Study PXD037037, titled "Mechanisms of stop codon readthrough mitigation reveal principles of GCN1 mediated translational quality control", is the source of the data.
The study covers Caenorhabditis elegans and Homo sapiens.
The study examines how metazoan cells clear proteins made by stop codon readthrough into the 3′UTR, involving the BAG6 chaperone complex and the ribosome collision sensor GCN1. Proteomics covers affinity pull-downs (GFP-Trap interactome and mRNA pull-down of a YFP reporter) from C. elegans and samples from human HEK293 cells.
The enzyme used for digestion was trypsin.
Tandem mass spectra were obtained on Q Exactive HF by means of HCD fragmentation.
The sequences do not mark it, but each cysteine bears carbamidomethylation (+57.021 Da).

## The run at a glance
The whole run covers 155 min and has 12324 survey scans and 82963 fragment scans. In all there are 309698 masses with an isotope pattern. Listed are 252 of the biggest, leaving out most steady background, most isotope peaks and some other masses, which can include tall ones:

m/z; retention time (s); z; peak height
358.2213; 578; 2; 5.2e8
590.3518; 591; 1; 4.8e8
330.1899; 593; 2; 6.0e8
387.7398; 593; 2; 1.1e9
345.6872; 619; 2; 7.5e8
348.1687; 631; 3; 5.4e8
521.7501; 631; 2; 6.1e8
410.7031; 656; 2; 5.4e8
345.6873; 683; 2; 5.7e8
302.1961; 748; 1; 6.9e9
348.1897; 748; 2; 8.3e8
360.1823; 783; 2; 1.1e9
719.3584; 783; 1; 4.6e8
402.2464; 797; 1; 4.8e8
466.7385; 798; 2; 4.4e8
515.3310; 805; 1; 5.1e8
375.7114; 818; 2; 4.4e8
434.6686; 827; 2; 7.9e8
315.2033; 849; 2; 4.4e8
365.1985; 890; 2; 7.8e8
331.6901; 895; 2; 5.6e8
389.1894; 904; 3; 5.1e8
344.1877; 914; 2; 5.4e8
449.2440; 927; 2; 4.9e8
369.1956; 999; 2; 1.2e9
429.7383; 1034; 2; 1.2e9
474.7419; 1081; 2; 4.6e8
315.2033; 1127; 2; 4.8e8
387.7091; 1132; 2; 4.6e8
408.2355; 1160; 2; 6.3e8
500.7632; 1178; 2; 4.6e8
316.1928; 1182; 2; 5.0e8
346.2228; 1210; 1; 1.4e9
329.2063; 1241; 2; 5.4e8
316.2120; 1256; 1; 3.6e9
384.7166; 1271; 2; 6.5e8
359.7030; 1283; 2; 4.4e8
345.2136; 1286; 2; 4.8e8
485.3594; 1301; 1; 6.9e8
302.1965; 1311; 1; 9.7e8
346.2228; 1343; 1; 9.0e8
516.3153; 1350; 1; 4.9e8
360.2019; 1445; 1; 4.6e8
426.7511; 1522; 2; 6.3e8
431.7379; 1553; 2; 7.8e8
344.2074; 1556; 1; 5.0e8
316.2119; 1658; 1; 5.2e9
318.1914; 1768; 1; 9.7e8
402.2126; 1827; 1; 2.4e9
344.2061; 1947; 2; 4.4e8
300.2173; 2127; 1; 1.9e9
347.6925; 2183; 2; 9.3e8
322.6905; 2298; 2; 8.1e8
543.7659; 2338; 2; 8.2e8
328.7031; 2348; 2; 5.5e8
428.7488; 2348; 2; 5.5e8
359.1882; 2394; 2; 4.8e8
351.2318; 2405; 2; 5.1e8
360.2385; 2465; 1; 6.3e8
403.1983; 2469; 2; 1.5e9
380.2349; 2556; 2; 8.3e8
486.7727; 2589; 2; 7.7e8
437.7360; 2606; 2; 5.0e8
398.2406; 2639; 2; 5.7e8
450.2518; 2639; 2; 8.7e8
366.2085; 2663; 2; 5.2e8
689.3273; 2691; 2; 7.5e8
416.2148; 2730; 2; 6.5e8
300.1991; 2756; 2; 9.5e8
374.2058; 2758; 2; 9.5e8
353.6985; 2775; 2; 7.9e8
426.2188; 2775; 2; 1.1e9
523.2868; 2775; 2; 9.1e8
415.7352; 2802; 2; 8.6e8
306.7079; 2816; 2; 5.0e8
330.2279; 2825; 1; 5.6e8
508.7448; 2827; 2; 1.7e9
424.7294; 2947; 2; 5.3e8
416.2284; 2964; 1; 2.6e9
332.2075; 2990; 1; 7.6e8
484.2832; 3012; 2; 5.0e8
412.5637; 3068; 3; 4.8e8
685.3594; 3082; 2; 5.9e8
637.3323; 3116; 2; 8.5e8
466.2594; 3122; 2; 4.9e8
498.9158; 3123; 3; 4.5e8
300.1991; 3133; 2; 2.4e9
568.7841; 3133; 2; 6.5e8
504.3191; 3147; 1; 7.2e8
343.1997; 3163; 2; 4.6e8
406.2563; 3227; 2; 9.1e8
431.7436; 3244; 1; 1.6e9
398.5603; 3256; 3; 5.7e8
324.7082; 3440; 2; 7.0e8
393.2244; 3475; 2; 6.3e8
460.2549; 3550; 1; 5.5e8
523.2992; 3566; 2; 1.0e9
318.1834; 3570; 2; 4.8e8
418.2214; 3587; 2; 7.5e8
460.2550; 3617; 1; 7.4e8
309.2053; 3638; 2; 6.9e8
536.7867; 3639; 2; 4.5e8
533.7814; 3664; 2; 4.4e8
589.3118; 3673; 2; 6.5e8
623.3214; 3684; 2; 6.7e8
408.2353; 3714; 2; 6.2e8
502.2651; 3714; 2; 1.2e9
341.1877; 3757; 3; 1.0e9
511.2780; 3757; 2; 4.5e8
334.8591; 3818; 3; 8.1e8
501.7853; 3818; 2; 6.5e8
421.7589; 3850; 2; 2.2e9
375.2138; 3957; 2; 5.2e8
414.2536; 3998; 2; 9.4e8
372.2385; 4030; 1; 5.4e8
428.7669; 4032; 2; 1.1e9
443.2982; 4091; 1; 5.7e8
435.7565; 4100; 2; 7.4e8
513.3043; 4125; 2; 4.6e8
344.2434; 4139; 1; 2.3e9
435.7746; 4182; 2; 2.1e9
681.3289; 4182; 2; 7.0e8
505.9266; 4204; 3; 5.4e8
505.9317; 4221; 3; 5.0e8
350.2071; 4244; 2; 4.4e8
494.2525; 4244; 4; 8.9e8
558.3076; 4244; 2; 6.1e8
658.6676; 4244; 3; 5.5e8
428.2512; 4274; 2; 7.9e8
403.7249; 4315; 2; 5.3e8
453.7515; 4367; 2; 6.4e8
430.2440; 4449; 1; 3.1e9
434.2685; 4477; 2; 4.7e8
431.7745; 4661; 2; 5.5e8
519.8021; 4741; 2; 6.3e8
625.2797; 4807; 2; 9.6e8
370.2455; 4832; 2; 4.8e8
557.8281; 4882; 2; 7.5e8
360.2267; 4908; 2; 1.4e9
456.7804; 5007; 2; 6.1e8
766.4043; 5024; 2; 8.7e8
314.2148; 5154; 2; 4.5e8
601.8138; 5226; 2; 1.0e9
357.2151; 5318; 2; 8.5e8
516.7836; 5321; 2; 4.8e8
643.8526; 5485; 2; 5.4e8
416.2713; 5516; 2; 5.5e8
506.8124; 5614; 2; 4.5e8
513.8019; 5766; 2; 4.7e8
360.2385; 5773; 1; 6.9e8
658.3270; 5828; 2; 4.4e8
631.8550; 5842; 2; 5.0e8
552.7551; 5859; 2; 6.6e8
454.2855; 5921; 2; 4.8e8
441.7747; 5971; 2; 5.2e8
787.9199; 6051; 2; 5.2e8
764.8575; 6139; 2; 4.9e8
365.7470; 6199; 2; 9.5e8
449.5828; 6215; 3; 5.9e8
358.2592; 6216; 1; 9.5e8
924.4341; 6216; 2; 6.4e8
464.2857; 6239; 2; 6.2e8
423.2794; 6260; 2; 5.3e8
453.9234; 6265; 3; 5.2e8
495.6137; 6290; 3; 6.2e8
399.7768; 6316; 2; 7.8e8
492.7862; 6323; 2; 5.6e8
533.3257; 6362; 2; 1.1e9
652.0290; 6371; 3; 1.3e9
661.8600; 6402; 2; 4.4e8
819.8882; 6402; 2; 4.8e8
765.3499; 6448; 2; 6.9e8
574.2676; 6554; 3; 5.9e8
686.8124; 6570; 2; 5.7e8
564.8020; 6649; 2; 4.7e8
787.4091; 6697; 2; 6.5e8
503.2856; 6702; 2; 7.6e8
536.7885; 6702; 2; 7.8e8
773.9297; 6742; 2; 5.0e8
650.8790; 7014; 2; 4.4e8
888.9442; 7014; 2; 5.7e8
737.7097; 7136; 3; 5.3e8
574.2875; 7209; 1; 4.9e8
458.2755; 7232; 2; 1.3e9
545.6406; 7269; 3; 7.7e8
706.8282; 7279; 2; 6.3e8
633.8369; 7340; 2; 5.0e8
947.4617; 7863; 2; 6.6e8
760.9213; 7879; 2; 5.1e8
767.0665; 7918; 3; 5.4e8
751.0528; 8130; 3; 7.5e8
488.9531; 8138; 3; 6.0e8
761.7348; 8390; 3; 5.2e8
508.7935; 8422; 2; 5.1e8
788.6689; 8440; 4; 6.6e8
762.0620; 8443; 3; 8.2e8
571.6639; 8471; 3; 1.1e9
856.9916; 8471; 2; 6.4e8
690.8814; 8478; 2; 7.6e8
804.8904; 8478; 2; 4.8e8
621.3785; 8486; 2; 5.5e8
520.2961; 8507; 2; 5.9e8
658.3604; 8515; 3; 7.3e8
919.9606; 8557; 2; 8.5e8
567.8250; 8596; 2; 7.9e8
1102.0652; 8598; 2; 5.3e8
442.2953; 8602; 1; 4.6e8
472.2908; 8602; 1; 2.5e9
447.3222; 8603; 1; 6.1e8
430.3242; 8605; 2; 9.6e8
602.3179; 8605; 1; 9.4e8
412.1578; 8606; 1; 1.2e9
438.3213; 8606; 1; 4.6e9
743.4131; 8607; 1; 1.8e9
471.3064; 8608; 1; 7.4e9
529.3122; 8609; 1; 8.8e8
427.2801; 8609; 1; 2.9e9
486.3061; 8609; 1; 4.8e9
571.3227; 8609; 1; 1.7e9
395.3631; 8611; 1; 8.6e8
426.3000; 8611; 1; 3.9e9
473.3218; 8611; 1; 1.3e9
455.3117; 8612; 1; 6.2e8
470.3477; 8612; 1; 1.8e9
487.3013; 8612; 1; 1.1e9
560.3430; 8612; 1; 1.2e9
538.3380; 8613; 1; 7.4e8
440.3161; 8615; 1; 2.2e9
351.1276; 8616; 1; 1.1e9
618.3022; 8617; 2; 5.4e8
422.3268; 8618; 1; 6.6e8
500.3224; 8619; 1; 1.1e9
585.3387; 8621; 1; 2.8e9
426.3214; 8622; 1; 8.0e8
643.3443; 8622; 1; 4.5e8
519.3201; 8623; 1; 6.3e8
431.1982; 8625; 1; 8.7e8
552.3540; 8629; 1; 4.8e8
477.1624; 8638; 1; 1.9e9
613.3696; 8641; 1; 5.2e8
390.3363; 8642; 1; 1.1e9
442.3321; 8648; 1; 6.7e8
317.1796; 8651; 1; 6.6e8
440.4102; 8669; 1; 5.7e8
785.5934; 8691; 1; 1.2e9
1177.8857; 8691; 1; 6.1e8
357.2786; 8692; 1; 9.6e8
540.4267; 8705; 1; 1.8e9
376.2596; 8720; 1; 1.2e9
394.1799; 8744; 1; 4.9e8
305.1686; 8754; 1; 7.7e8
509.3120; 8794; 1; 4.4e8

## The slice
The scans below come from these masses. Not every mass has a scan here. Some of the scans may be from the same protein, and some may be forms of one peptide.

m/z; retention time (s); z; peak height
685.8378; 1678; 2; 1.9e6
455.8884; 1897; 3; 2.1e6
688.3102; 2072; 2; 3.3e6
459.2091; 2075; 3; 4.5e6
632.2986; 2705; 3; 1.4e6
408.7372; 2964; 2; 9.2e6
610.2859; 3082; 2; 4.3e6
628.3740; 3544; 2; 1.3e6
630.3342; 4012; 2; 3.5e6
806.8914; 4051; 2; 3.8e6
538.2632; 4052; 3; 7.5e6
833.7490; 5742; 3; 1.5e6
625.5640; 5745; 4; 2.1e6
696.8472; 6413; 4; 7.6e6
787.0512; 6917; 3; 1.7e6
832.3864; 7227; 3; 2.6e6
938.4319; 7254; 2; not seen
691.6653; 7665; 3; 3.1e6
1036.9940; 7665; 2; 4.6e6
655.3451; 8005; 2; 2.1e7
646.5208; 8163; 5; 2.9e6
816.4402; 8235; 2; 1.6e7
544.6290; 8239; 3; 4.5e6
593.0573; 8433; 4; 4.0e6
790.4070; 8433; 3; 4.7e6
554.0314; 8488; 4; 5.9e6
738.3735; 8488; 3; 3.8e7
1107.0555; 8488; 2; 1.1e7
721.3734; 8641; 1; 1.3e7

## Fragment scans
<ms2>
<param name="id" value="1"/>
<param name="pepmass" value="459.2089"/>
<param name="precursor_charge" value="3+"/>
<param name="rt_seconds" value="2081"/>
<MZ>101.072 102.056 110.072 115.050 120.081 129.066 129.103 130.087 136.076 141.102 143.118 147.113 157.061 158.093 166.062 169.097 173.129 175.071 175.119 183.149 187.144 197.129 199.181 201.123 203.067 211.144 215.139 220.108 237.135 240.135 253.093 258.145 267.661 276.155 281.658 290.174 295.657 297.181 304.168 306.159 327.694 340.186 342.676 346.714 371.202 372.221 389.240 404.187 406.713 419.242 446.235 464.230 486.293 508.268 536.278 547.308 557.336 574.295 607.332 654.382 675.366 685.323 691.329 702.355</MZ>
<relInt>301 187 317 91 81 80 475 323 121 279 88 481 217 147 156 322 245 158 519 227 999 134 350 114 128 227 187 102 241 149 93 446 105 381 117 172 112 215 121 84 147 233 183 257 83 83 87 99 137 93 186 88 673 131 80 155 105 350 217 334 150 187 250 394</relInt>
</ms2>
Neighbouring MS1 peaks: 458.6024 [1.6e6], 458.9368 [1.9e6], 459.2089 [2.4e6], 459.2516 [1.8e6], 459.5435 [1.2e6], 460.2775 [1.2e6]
Proposed peptide: SDM(ox)VDHQQLMR 90%
Matched peaks:
* 175.119 = y1
* 306.159 = y2
* 419.242 = y3
* 547.308 = y4
* 675.366 = y5
* 406.713 = y6^2
* 464.230 = y7^2
* 203.067 = b2
* 158.093 = y1-NH3
* 175.071 = a2
* 101.072 = imm Q
* 110.072 = imm H

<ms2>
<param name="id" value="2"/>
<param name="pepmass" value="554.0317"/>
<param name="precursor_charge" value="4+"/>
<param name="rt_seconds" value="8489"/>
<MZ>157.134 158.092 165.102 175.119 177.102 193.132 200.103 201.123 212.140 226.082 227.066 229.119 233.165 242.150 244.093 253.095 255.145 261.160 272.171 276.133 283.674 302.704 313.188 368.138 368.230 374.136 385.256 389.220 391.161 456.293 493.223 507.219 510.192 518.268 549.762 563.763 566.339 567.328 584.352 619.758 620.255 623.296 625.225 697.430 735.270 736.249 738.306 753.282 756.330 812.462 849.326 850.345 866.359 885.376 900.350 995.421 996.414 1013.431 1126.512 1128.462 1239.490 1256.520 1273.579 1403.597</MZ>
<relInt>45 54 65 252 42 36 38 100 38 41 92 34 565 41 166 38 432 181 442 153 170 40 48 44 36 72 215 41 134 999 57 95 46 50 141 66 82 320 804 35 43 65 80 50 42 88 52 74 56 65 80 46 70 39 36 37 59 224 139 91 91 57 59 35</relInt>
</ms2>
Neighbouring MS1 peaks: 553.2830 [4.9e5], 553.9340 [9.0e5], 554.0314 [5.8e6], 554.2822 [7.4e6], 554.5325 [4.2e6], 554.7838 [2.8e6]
Proposed peptide: LFQDEQHDLFQDLQALPR 99%
Matched peaks:
* 175.119 = y1
* 272.171 = y2
* 385.256 = y3
* 193.132 = y3^2
* 456.293 = y4
* 584.352 = y5
* 697.430 = y6
* 812.462 = y7
* 261.160 = b2
* 389.220 = b3
* 1013.431 = b8
* 507.219 = b8^2
* 1126.512 = b9
* 563.763 = b9^2
* 1273.579 = b10
* 158.092 = y1-NH3
* 255.145 = y2-NH3
* 368.230 = y3-NH3
* 567.328 = y5-NH3
* 995.421 = b8-H2O
* 996.414 = b8-NH3
* 233.165 = a2
* 200.103 = internal-QA
* 201.123 = internal-DL-CO
* 229.119 = internal-DL
* 242.150 = internal-LQ
* 244.093 = internal-QD
* 253.095 = internal-HD
* 276.133 = internal-FQ
* 313.188 = internal-LQA
* 391.161 = internal-FQD
* 510.192 = internal-DEQH

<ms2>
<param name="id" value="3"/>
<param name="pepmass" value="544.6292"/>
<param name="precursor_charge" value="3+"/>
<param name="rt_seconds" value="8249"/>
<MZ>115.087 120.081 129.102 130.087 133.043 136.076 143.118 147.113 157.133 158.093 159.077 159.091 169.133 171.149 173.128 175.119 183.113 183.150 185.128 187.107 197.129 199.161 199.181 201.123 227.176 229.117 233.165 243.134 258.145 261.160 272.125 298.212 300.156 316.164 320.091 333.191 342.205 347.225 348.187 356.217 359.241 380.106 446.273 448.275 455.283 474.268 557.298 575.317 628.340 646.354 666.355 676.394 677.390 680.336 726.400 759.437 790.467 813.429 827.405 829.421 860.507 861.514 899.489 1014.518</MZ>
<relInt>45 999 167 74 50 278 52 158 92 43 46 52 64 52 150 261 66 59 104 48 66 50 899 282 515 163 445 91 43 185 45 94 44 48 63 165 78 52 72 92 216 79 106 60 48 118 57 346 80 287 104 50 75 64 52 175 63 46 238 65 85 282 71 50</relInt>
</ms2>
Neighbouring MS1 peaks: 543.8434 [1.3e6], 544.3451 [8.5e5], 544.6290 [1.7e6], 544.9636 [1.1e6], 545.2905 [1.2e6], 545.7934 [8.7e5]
Proposed peptide: LLEVVDGM(ox)LATDIAR 99%
Matched peaks:
* 175.119 = y1
* 359.241 = y3
* 474.268 = y4
* 575.317 = y5
* 646.354 = y6
* 759.437 = y7
* 227.176 = b2
* 356.217 = b3
* 455.283 = b4
* 726.400 = b7
* 158.093 = y1-NH3
* 628.340 = y6-H2O
* 1014.518 = y10-CH4SO
* 199.181 = a2
* 272.125 = internal-VDG
* 300.156 = internal-DIA
* 320.091 = internal-DGM(ox)
* 342.205 = internal-LEV

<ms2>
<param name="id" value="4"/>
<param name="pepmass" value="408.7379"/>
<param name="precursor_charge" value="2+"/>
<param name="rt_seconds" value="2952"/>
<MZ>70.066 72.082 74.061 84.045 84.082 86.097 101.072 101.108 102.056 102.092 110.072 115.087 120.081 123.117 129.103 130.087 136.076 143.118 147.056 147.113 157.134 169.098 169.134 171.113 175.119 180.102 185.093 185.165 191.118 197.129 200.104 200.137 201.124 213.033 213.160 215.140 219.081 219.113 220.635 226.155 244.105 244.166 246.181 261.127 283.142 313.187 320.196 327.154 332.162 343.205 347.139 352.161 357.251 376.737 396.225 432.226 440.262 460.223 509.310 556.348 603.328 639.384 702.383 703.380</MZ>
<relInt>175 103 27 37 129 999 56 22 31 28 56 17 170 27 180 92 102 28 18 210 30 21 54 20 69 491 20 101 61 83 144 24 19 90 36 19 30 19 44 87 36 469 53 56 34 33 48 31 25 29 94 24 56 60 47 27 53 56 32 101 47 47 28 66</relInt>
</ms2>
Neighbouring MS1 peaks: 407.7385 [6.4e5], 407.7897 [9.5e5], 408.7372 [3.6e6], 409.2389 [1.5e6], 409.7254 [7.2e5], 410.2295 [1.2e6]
Proposed peptide: LM(ox)AQIPK 99%
Matched peaks:
* 147.113 = y1
* 244.166 = y2
* 357.251 = y3
* 556.348 = y5
* 703.380 = y6
* 261.127 = b2
* 332.162 = b3
* 460.223 = b4
* 129.103 = y1-H2O
* 130.087 = y1-NH3
* 226.155 = y2-H2O
* 639.384 = y6-CH4SO
* 197.129 = b2-CH4SO
* 396.225 = b4-CH4SO
* 509.310 = b5-CH4SO
* 432.226 = a4
* 376.737 = precursor-CH4SO^2
* 200.104 = internal-AQ
* 219.081 = internal-M(ox)A
* 313.187 = internal-AQI
* 347.139 = internal-M(ox)AQ
* 70.066 = imm P
* 84.045 = imm Q-NH3
* 84.082 = imm K-NH3
* 86.097 = imm L/I
* 101.072 = imm Q
* 101.108 = imm K

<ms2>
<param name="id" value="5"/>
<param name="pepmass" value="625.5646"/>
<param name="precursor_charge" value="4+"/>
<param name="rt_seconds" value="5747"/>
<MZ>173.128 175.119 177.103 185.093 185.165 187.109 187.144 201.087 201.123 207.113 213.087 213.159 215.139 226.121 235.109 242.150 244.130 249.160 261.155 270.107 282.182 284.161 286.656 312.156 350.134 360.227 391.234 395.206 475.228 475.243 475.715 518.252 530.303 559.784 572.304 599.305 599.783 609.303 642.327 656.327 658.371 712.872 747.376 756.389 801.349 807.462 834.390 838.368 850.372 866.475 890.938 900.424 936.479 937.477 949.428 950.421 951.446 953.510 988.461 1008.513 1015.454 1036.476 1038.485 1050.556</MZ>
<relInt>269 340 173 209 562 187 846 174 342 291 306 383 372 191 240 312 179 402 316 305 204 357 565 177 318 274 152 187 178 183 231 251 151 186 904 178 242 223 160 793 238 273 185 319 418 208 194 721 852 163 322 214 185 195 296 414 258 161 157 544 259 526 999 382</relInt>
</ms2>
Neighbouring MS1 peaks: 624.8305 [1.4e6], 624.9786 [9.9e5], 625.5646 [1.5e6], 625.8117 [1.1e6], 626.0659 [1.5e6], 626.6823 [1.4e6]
Proposed peptide: IYEQLQREHNISPGDFPDVNK 99%
Matched peaks:
* 261.155 = y2
* 360.227 = y3
* 475.243 = y4
* 572.304 = y5
* 286.656 = y5^2
* 834.390 = y7
* 988.461 = y9
* 599.305 = b9^2
* 656.327 = b10^2
* 712.872 = b11^2
* 756.389 = b12^2
* 890.938 = b15^2
* 244.130 = y2-NH3
* 747.376 = b12-H2O^2
* 249.160 = a2
* 270.107 = internal-PGD
* 312.156 = internal-PDV

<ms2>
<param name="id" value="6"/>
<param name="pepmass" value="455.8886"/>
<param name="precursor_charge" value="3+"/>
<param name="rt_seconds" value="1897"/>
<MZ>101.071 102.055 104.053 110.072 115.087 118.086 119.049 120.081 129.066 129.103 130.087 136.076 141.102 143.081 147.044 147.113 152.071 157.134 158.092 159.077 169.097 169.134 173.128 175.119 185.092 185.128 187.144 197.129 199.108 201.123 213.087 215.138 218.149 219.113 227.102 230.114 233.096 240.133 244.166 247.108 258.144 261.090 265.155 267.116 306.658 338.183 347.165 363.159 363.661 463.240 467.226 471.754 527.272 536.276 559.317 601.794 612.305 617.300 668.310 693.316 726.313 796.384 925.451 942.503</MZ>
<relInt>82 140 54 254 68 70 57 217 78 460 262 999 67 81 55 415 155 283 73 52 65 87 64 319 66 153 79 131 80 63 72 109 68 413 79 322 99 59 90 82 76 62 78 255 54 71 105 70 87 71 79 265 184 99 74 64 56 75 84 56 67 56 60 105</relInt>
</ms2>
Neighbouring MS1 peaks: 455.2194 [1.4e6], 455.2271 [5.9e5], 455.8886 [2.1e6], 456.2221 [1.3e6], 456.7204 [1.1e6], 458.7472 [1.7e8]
Proposed peptide: YMEPVREEGQK 90%
Matched peaks:
* 147.113 = y1
* 942.503 = y8
* 471.754 = y8^2
* 536.276 = y9^2
* 601.794 = y10^2
* 129.103 = y1-H2O
* 130.087 = y1-NH3
* 258.144 = y2-NH3
* 463.240 = y8-NH3^2
* 527.272 = y9-H2O^2
* 267.116 = a2
* 101.071 = imm Q
* 102.055 = imm E
* 104.053 = imm M
* 136.076 = imm Y

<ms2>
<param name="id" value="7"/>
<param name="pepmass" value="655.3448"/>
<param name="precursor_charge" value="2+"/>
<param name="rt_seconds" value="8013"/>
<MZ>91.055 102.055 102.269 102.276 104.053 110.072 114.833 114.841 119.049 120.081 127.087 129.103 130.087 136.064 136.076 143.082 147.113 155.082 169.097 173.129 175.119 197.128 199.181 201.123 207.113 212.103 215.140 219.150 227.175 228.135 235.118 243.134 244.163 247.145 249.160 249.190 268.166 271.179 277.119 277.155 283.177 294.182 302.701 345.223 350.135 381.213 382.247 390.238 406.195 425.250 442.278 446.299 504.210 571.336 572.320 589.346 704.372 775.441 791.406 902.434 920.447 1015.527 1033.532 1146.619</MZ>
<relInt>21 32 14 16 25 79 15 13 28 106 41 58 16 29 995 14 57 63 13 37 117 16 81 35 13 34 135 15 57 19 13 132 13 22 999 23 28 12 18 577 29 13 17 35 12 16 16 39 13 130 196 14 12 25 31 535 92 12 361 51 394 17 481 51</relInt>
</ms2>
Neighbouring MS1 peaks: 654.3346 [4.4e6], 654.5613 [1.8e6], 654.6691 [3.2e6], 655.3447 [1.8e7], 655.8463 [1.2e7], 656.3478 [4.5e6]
Proposed peptide: YLLESDFPGIR 99%
Matched peaks:
* 175.119 = y1
* 345.223 = y3
* 442.278 = y4
* 589.346 = y5
* 704.372 = y6
* 791.406 = y7
* 920.447 = y8
* 1033.532 = y9
* 1146.619 = y10
* 277.155 = b2
* 390.238 = b3
* 271.179 = y2-NH3
* 425.250 = y4-NH3
* 572.320 = y5-NH3
* 902.434 = y8-H2O
* 1015.527 = y9-H2O
* 249.160 = a2
* 127.087 = internal-PG-CO
* 155.082 = internal-PG
* 199.181 = internal-LL-CO
* 215.140 = internal-LE-CO
* 227.175 = internal-LL
* 243.134 = internal-LE
* 268.166 = internal-PGI
* 350.135 = internal-SDF
* 102.055 = imm E
* 120.081 = imm F
* 136.076 = imm Y

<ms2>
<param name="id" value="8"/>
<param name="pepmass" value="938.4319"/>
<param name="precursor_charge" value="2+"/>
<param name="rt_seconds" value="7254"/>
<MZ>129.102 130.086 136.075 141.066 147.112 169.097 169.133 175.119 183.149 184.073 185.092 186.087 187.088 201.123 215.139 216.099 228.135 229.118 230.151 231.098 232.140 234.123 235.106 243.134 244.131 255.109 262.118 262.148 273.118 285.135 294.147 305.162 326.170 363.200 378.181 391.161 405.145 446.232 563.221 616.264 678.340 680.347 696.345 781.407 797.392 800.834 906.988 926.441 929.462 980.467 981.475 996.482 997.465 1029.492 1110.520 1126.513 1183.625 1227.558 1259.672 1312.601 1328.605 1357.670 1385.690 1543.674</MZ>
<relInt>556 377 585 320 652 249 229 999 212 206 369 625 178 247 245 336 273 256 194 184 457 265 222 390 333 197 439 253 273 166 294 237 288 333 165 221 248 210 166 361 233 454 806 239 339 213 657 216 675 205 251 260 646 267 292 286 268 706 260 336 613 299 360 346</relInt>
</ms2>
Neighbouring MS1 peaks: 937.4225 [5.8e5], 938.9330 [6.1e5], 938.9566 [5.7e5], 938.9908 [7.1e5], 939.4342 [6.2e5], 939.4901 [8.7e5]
Proposed peptide: GGAFSQTTEAETP(ox)FGFGR 70%
Matched peaks:
* 175.119 = y1
* 232.140 = y2
* 696.345 = y6
* 797.392 = y7
* 926.441 = y8
* 997.465 = y9
* 1126.513 = y10
* 1227.558 = y11
* 1328.605 = y12
* 186.087 = b3
* 262.118 = internal-GFG

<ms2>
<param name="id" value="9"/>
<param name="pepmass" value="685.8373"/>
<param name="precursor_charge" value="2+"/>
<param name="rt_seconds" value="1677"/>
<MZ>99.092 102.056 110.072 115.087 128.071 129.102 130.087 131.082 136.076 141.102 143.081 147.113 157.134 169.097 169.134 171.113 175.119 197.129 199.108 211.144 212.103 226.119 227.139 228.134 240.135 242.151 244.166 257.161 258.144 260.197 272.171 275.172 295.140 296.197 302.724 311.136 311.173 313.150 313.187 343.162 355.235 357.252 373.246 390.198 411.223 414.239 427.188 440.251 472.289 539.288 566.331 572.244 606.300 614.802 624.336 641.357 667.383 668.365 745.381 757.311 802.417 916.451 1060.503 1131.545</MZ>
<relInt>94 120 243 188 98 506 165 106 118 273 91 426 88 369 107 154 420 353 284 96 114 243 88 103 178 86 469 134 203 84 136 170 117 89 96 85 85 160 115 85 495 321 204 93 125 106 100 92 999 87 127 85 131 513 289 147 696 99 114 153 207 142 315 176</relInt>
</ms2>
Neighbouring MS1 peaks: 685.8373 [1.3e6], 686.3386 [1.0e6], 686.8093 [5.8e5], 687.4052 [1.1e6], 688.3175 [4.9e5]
Proposed peptide: AAPAGSNGSADPTVR 99%
Matched peaks:
* 175.119 = y1
* 472.289 = y4
* 745.381 = y7
* 916.451 = y9
* 1060.503 = y11
* 1131.545 = y12
* 614.802 = y13^2
* 143.081 = b2
* 240.135 = b3
* 311.173 = b4
* 257.161 = y2-NH3
* 115.087 = a2
* 226.119 = internal-PAG
* 313.150 = internal-PAGS

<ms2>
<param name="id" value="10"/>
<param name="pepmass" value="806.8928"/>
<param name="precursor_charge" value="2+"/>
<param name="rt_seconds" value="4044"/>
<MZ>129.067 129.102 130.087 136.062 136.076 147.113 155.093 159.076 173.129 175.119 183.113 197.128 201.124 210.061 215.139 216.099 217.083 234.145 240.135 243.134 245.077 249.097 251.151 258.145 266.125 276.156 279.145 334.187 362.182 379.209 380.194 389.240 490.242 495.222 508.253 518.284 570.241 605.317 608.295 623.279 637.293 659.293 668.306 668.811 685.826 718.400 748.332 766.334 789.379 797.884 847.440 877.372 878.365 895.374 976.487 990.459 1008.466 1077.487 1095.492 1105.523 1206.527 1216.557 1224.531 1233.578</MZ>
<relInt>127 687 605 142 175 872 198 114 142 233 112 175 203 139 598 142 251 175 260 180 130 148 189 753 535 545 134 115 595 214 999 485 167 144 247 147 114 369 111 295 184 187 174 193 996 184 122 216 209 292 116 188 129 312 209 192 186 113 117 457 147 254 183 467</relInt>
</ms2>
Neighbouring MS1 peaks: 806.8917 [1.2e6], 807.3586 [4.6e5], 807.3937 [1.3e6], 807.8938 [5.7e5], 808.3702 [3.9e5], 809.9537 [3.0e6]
Proposed peptide: EIHQEEEISELEK 99%
Matched peaks:
* 147.113 = y1
* 276.156 = y2
* 389.240 = y3
* 518.284 = y4
* 605.317 = y5
* 718.400 = y6
* 847.440 = y7
* 976.487 = y8
* 1105.523 = y9
* 1233.578 = y10
* 685.826 = y11^2
* 243.134 = b2
* 380.194 = b3
* 508.253 = b4
* 637.293 = b5
* 766.334 = b6
* 895.374 = b7
* 1008.466 = b8
* 1095.492 = b9
* 1224.531 = b10
* 129.102 = y1-H2O
* 130.087 = y1-NH3
* 258.145 = y2-H2O
* 1216.557 = y10-NH3
* 608.295 = y10-H2O^2
* 362.182 = b3-H2O
* 490.242 = b4-H2O
* 748.332 = b6-H2O
* 877.372 = b7-H2O
* 878.365 = b7-NH3
* 990.459 = b8-H2O
* 1077.487 = b9-H2O
* 1206.527 = b10-H2O
* 215.139 = a2
* 797.884 = precursor-H2O^2
* 173.129 = internal-IS-CO
* 183.113 = internal-IS-H2O
* 201.124 = internal-IS
* 217.083 = internal-SE
* 251.151 = internal-IH
* 266.125 = internal-HQ
* 379.209 = internal-IHQ

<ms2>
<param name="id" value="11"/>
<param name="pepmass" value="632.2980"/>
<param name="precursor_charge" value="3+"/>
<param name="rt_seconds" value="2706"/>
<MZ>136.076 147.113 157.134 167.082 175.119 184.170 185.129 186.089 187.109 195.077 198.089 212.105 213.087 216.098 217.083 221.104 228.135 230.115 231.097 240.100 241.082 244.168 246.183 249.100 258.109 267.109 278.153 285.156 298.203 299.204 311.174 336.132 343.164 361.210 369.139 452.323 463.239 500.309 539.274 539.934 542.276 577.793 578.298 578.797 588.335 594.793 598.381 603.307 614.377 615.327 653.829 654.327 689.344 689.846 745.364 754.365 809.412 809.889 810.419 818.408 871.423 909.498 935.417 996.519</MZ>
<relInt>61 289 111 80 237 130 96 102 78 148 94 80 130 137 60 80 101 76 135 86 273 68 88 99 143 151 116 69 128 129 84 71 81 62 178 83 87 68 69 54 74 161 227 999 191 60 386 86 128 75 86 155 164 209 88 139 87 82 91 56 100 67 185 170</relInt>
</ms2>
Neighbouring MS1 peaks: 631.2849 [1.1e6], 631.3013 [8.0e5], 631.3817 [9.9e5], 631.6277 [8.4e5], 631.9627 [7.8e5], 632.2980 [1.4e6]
Proposed peptide: EEQEATQTDRIEGQMK at M+2 90%
Matched peaks:
* 147.113 = y1
* 278.153 = y2
* 463.239 = y4
* 539.274 = y9^2
* 603.307 = y10^2
* 653.829 = y11^2
* 689.344 = y12^2
* 594.793 = y10-NH3^2
* 745.364 = y13-NH3^2
* 241.082 = b2-H2O
* 369.139 = b3-H2O
* 231.097 = a2
* 654.327 = y11^2 isotope
* 689.846 = y12^2 isotope

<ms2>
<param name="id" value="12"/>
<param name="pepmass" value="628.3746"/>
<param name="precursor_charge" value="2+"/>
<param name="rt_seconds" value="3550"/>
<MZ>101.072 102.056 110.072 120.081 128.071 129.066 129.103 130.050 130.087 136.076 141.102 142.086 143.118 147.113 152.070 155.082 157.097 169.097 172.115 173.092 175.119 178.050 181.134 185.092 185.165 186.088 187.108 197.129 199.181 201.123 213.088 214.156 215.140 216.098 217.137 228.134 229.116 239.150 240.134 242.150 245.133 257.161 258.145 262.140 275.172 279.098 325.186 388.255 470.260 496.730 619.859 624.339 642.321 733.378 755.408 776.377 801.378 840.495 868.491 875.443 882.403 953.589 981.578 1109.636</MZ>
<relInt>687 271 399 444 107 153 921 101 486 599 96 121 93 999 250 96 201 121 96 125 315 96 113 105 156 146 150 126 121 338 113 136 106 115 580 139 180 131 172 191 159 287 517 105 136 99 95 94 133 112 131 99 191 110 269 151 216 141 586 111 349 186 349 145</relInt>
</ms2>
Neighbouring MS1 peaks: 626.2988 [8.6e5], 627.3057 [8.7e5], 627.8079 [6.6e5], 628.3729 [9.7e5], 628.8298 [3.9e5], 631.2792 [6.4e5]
Proposed peptide: VREQELLLQK 99%
Matched peaks:
* 147.113 = y1
* 275.172 = y2
* 388.255 = y3
* 642.321 = b5
* 755.408 = b6
* 868.491 = b7
* 981.578 = b8
* 1109.636 = b9
* 129.103 = y1-H2O
* 130.087 = y1-NH3
* 257.161 = y2-H2O
* 258.145 = y2-NH3
* 239.150 = b2-NH3
* 840.495 = a7
* 619.859 = precursor-NH3^2
* 101.072 = imm Q
* 102.056 = imm E

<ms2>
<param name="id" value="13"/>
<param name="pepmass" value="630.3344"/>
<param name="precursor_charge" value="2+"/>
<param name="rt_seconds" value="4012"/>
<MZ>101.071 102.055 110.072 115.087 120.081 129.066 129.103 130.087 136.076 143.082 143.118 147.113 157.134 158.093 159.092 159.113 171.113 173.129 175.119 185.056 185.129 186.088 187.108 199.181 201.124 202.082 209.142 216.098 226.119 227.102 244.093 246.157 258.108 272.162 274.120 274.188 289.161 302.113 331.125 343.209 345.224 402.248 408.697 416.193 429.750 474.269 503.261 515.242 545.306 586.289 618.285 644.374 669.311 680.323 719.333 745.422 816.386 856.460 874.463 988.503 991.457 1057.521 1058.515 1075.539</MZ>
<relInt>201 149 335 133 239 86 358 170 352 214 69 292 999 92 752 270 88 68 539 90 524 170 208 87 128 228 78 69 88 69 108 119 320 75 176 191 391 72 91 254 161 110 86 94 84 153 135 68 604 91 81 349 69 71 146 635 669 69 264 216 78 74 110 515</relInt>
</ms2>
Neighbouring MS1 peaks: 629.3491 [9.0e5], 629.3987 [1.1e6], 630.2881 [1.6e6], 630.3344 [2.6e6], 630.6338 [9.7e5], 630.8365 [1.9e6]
Proposed peptide: ALSNETVAEVAR 99%
Matched peaks:
* 175.119 = y1
* 246.157 = y2
* 345.224 = y3
* 474.269 = y4
* 545.306 = y5
* 644.374 = y6
* 745.422 = y7
* 874.463 = y8
* 988.503 = y9
* 1075.539 = y10
* 185.129 = b2
* 272.162 = b3
* 515.242 = b5
* 158.093 = y1-NH3
* 856.460 = y8-H2O
* 1057.521 = y10-H2O
* 1058.515 = y10-NH3
* 157.134 = a2
* 143.118 = internal-VA-CO
* 171.113 = internal-VA
* 173.129 = internal-LS-CO
* 201.124 = internal-LS
* 202.082 = internal-SN
* 216.098 = internal-NE-CO
* 244.093 = internal-NE
* 331.125 = internal-SNE
* 102.055 = imm E

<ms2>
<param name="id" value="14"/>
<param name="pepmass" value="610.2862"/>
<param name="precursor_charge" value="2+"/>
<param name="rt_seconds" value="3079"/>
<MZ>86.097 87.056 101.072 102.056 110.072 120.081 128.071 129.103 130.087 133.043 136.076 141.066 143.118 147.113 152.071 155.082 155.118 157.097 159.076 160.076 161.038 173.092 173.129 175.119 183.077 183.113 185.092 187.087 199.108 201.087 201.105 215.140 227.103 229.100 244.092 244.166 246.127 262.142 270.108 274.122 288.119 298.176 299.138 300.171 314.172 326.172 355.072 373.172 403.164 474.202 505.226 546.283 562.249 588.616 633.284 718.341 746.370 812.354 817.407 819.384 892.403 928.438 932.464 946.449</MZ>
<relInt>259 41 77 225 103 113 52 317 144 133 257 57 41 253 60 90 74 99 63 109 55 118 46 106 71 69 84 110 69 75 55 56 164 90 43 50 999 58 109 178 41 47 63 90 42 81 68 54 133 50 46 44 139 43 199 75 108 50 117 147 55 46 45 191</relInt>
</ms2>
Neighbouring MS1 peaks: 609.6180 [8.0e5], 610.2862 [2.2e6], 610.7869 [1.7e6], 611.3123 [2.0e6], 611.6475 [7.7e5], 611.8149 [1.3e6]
Proposed peptide: CIEALAGNEDK 99%
Matched peaks:
* 147.113 = y1
* 262.142 = y2
* 505.226 = y4
* 562.249 = y5
* 633.284 = y6
* 746.370 = y7
* 817.407 = y8
* 946.449 = y9
* 274.122 = b2
* 403.164 = b3
* 474.202 = b4
* 129.103 = y1-H2O
* 130.087 = y1-NH3
* 373.172 = y3-H2O
* 928.438 = y9-H2O
* 133.043 = a1
* 246.127 = a2
* 173.092 = internal-EA-CO
* 183.077 = internal-EA-H2O
* 201.087 = internal-EA
* 244.092 = internal-NE
* 314.172 = internal-IEA
* 86.097 = imm L/I
* 87.056 = imm N
* 102.056 = imm E

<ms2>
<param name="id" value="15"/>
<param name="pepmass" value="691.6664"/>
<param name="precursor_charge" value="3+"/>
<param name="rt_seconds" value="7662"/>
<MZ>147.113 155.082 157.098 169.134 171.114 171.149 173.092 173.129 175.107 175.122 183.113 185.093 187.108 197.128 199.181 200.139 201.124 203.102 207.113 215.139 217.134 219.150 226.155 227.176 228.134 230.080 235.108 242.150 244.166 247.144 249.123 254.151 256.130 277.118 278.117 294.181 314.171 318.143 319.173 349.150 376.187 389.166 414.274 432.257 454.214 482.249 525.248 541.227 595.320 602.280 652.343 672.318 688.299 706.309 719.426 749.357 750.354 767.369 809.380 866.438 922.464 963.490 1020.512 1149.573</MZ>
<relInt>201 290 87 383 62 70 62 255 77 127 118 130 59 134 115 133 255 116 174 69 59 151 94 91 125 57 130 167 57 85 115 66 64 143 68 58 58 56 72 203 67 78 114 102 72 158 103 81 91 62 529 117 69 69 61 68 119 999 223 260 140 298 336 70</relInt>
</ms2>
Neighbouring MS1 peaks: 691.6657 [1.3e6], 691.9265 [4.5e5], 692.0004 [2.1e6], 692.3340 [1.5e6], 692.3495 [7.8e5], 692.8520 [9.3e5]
Proposed peptide: TTADSTFESLGPVN(deam)GYLSGR 99%
Matched peaks:
* 319.173 = y3
* 432.257 = y4
* 595.320 = y5
* 652.343 = y6
* 767.369 = y7
* 866.438 = y8
* 963.490 = y9
* 482.249 = y9^2
* 1020.512 = y10
* 203.102 = b2
* 389.166 = b4
* 749.357 = y7-H2O
* 185.093 = b2-H2O
* 256.130 = b3-H2O
* 706.309 = b7-H2O
* 175.107 = a2
* 155.082 = internal-GP
* 169.134 = internal-PV-CO
* 171.114 = internal-LG
* 173.092 = internal-TA
* 173.129 = internal-SL-CO
* 183.113 = internal-SL-H2O
* 197.128 = internal-PV
* 201.124 = internal-SL
* 249.123 = internal-TF
* 254.151 = internal-GPV
* 277.118 = internal-FE

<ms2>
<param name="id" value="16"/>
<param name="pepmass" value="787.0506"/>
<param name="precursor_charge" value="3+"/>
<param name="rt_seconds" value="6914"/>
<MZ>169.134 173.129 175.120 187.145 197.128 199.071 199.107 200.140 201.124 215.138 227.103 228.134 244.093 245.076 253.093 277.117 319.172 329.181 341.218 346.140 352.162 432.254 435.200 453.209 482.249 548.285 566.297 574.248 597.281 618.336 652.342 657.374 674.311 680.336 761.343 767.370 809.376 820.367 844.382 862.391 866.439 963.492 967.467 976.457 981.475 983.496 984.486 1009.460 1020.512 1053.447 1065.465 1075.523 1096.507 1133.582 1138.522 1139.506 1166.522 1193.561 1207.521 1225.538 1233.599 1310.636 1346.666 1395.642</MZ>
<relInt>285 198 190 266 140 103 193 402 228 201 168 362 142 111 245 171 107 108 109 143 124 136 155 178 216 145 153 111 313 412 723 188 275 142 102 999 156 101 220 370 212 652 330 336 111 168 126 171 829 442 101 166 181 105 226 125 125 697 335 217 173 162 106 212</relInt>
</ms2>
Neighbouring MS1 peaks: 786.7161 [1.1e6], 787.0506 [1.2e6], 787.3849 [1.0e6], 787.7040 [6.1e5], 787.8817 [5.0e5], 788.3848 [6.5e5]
Proposed peptide: ERTTADSTFESLGPVN(deam)GYLSGR at M+1 90%
Matched peaks:
* 175.120 = y1
* 319.172 = y3
* 432.254 = y4
* 652.342 = y6
* 767.370 = y7
* 866.439 = y8
* 963.492 = y9
* 482.249 = y9^2
* 1020.512 = y10
* 674.311 = b6
* 761.343 = b7
* 862.391 = b8
* 1009.460 = b9
* 1225.538 = b11
* 1395.642 = b13
* 844.382 = b8-H2O
* 1207.521 = b11-H2O
* 169.134 = internal-PV-CO
* 173.129 = internal-SL-CO
* 197.128 = internal-PV
* 201.124 = internal-SL
* 277.117 = internal-FE

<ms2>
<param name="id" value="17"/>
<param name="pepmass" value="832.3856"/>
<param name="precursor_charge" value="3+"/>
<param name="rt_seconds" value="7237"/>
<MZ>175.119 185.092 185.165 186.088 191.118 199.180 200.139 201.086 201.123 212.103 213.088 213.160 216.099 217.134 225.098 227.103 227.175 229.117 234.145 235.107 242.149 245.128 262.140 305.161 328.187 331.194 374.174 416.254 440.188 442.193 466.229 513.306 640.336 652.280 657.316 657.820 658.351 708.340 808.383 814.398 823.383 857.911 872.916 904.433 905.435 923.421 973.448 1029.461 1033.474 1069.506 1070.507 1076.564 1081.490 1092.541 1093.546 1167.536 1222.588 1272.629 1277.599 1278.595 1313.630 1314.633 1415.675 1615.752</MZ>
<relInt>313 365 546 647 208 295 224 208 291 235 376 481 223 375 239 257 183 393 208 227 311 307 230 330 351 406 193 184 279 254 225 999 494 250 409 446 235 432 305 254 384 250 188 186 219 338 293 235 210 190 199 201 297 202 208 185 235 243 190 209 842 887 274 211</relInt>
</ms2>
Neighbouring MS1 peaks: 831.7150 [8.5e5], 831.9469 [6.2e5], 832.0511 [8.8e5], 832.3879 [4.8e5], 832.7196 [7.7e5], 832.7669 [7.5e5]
Proposed peptide: GGAFSQTTEAETPFGFGRGEGFDK at M+2 85%
Matched peaks:
* 262.140 = y2
* 466.229 = y4
* 1069.506 = y10
* 1313.630 = y12
* 657.316 = y12^2
* 973.448 = y18^2
* 186.088 = b3
* 657.820 = y12^2 isotope
* 1070.507 = y10 isotope
* 1314.633 = y12 isotope

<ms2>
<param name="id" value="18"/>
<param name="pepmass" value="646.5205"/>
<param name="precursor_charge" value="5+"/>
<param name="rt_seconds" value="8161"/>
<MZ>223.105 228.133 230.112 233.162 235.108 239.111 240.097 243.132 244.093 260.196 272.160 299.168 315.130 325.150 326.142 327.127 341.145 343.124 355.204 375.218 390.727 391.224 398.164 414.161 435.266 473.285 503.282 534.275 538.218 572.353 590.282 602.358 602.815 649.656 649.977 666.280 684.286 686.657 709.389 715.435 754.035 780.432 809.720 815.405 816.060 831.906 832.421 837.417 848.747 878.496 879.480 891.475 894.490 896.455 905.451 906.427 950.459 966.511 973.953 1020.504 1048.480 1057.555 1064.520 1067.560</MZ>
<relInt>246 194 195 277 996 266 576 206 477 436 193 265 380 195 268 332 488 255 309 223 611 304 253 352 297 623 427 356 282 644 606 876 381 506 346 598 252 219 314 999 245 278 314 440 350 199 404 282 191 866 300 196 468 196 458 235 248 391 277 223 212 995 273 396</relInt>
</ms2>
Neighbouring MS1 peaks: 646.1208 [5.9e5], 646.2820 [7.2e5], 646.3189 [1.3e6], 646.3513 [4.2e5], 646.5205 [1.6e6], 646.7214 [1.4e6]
Proposed peptide: QQSPDQVGQLAQHFSELEHTADAHVNIAR at M+2 90%
Matched peaks:
* 473.285 = y4
* 572.353 = y5
* 355.204 = y6^2
* 780.432 = y7
* 390.727 = y7^2
* 299.168 = y8^3
* 966.511 = y9
* 1067.560 = y10
* 534.275 = y10^2
* 602.815 = y11^2
* 831.906 = y15^2
* 905.451 = y16^2
* 649.656 = y17^3
* 815.405 = y22^3
* 684.286 = b6
* 896.455 = y16-H2O^2
* 239.111 = b2-H2O
* 240.097 = b2-NH3
* 326.142 = b3-H2O
* 327.127 = b3-NH3
* 538.218 = b5-H2O
* 666.280 = b6-H2O
* 1064.520 = b10-NH3
* 341.145 = internal-PDQ

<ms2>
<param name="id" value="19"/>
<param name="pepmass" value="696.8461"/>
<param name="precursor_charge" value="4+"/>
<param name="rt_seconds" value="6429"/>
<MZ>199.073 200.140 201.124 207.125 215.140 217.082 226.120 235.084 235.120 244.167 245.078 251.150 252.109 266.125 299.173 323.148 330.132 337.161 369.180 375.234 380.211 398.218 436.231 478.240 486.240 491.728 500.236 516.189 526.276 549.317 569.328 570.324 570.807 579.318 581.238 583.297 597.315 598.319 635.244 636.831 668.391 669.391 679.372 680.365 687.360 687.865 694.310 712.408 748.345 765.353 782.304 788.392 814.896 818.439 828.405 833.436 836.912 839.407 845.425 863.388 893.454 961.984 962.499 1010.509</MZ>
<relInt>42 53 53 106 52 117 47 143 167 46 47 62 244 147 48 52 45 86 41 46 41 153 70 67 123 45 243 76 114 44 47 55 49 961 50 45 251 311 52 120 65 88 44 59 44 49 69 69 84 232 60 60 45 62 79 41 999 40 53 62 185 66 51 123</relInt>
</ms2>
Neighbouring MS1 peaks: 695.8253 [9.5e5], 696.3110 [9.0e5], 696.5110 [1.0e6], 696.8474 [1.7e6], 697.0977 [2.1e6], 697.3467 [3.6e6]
Proposed peptide: NHAEELAPHLPTSDDPARELSETVR 99%
Matched peaks:
* 375.234 = y3
* 833.436 = y7
* 579.318 = y10^2
* 636.831 = y11^2
* 788.392 = y14^2
* 836.912 = y15^2
* 893.454 = y16^2
* 961.984 = y17^2
* 1010.509 = y18^2
* 252.109 = b2
* 323.148 = b3
* 581.238 = b5
* 694.310 = b6
* 765.353 = b7
* 500.236 = b9^2
* 570.807 = y10-NH3^2
* 828.405 = y15-NH3^2
* 235.084 = b2-NH3
* 491.728 = b9-NH3^2
* 748.345 = b14-NH3^2
* 199.073 = internal-SE-H2O
* 201.124 = internal-LS
* 207.125 = internal-PH-CO
* 217.082 = internal-SE
* 235.120 = internal-PH
* 251.150 = internal-HL
* 330.132 = internal-AEE

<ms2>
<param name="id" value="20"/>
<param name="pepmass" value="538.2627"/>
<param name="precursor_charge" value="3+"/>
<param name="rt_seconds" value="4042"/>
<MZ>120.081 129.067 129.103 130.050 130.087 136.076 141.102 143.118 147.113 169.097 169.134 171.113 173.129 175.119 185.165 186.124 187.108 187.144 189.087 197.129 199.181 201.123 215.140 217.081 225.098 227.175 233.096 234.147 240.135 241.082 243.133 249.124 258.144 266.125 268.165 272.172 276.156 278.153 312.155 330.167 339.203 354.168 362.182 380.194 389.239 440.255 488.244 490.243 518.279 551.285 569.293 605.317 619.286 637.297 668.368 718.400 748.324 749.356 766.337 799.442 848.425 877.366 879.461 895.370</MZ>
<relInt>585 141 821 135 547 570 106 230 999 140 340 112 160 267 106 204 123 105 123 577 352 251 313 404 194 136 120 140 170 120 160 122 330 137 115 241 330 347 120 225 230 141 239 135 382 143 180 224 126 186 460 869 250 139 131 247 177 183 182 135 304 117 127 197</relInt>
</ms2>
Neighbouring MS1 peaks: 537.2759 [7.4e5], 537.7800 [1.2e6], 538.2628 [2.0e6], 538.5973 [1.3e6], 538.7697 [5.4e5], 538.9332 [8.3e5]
The same neutral mass as scan 10, at another charge and at about the same time. Shared peaks include scan 10's b6, b7, y1, y2, y3, y4, y5 and y6.
Proposed peptide: EIHQEEEISELEK 99%
Matched peaks:
* 147.113 = y1
* 276.156 = y2
* 389.239 = y3
* 518.279 = y4
* 605.317 = y5
* 718.400 = y6
* 243.133 = b2
* 380.194 = b3
* 637.297 = b5
* 766.337 = b6
* 895.370 = b7
* 129.103 = y1-H2O
* 130.087 = y1-NH3
* 258.144 = y2-H2O
* 362.182 = b3-H2O
* 490.243 = b4-H2O
* 619.286 = b5-H2O
* 748.324 = b6-H2O
* 877.366 = b7-H2O
* 215.140 = a2
* 312.155 = internal-EIS-H2O
* 330.167 = internal-EIS

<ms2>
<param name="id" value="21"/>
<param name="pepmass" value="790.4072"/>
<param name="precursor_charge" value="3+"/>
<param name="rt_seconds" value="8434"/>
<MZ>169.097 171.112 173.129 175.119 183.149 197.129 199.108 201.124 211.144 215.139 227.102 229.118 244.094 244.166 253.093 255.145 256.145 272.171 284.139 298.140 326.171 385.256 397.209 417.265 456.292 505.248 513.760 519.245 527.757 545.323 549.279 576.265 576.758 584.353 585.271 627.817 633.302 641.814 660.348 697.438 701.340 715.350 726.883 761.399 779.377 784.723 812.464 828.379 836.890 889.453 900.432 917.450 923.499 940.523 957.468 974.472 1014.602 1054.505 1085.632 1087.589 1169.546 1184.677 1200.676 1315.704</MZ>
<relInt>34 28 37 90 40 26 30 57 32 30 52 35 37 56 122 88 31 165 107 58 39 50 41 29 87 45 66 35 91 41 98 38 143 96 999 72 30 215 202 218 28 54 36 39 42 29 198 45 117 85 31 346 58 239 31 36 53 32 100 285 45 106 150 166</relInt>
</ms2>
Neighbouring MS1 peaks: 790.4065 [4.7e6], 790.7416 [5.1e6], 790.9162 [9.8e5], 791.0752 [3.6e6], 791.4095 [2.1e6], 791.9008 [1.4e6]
Against scan 2, this peptide measures about 156.10 Da heavier. Shared peaks include scan 2's y1, y2, y3, y4, y5, y6 and y7. Moved by the same mass, divided by the ion's charge: scan 2's b2 to 417.265 (b3 here), b3 to 545.323 (b4 here), b8 to 1169.546 (b9 here), b8^2 to 585.271 (b9^2 here), b9^2 to 641.814 (b10^2 here).
Proposed peptide: RLFQDEQHDLFQDLQALPR 99%
Matched peaks:
* 175.119 = y1
* 272.171 = y2
* 385.256 = y3
* 456.292 = y4
* 584.353 = y5
* 697.438 = y6
* 812.464 = y7
* 940.523 = y8
* 1087.589 = y9
* 1200.676 = y10
* 1315.704 = y11
* 726.883 = y12^2
* 417.265 = b3
* 545.323 = b4
* 660.348 = b5
* 917.450 = b7
* 1054.505 = b8
* 527.757 = b8^2
* 1169.546 = b9
* 585.271 = b9^2
* 641.814 = b10^2
* 715.350 = b11^2
* 779.377 = b12^2
* 836.890 = b13^2
* 957.468 = b15^2
* 255.145 = y2-NH3
* 923.499 = y8-NH3
* 900.432 = b7-NH3
* 519.245 = b8-NH3^2
* 576.265 = b9-H2O^2
* 576.758 = b9-NH3^2
* 633.302 = b10-NH3^2
* 828.379 = b13-NH3^2
* 889.453 = a7
* 784.723 = precursor-NH3^3
* 183.149 = internal-LP-CO
* 201.124 = internal-DL-CO
* 211.144 = internal-LP
* 229.118 = internal-DL
* 244.094 = internal-QD
* 253.093 = internal-HD

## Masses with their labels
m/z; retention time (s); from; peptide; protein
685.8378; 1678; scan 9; AAPAGSNGSADPTVR; Receptor-mediated endocytosis 1 isoform II (Q7KFZ3)
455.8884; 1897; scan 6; YMEPVREEGQK; Receptor-mediated endocytosis 1 isoform II (Q7KFZ3)
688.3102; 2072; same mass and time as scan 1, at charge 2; SDM(ox)VDHQQLMR; Receptor-mediated endocytosis 1 isoform II (Q7KFZ3)
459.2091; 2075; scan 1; SDM(ox)VDHQQLMR; Receptor-mediated endocytosis 1 isoform II (Q7KFZ3)
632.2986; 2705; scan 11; EEQEATQTDRIEGQMK at M+2; Receptor-mediated endocytosis 1 isoform II (Q7KFZ3)
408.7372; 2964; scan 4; LM(ox)AQIPK; Receptor-mediated endocytosis 1 isoform II (Q7KFZ3)
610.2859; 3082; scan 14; CIEALAGNEDK; Receptor-mediated endocytosis 1 isoform II (Q7KFZ3)
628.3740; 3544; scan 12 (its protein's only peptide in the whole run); VREQELLLQK; gyf-1 (rests on one peptide)
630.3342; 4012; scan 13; ALSNETVAEVAR; rpn-13
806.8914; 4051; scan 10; EIHQEEEISELEK; Receptor-mediated endocytosis 1 isoform II (Q7KFZ3)
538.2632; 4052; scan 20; EIHQEEEISELEK; Receptor-mediated endocytosis 1 isoform II (Q7KFZ3)
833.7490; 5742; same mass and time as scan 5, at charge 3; IYEQLQREHNISPGDFPDVNK; Receptor-mediated endocytosis 1 isoform II (Q7KFZ3)
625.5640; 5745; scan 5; IYEQLQREHNISPGDFPDVNK; Receptor-mediated endocytosis 1 isoform II (Q7KFZ3)
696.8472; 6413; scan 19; NHAEELAPHLPTSDDPARELSETVR; rpn-13
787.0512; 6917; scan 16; ERTTADSTFESLGPVN(deam)GYLSGR at M+1; Receptor-mediated endocytosis 1 isoform II (Q7KFZ3)
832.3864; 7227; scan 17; GGAFSQTTEAETPFGFGRGEGFDK at M+2; Receptor-mediated endocytosis 1 isoform II (Q7KFZ3)
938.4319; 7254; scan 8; GGAFSQTTEAETP(ox)FGFGR (uncertain); Receptor-mediated endocytosis 1 isoform II (Q7KFZ3), if the peptide is right
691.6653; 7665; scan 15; TTADSTFESLGPVN(deam)GYLSGR; Receptor-mediated endocytosis 1 isoform II (Q7KFZ3)
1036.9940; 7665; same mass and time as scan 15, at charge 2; TTADSTFESLGPVN(deam)GYLSGR; Receptor-mediated endocytosis 1 isoform II (Q7KFZ3)
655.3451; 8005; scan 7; YLLESDFPGIR; Receptor-mediated endocytosis 1 isoform II (Q7KFZ3)
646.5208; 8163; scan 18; QQSPDQVGQLAQHFSELEHTADAHVNIAR at M+2; chd-3
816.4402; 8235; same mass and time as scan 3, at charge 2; LLEVVDGM(ox)LATDIAR; Receptor-mediated endocytosis 1 isoform II (Q7KFZ3)
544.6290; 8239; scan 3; LLEVVDGM(ox)LATDIAR; Receptor-mediated endocytosis 1 isoform II (Q7KFZ3)
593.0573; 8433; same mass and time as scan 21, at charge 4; RLFQDEQHDLFQDLQALPR; Receptor-mediated endocytosis 1 isoform II (Q7KFZ3)
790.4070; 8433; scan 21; RLFQDEQHDLFQDLQALPR; Receptor-mediated endocytosis 1 isoform II (Q7KFZ3)
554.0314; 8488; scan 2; LFQDEQHDLFQDLQALPR; Receptor-mediated endocytosis 1 isoform II (Q7KFZ3)
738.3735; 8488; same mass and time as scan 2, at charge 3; LFQDEQHDLFQDLQALPR; Receptor-mediated endocytosis 1 isoform II (Q7KFZ3)
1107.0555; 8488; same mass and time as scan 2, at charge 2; LFQDEQHDLFQDLQALPR; Receptor-mediated endocytosis 1 isoform II (Q7KFZ3)
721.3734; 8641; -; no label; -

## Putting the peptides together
- Scans 1, 2, 3, 4, 5, 6, 7, 9, 10, 11, 14, 15, 16, 17, 20 and 21: 15 peptides of Receptor-mediated endocytosis 1 isoform II (Q7KFZ3). These scans cover residues 77-92, 172-184, 264-274, 357-367, 483-493, 501-511, 549-567, 618-638, 658-679, 683-721 and 733-754 of its 835 residues. Scan 8 may belong here too.
- Scans 13 and 19: 2 peptides of Proteasomal ubiquitin receptor ADRM1 homolog (rpn-13, Q09289). These scans cover residues 251-287 of its 374 residues.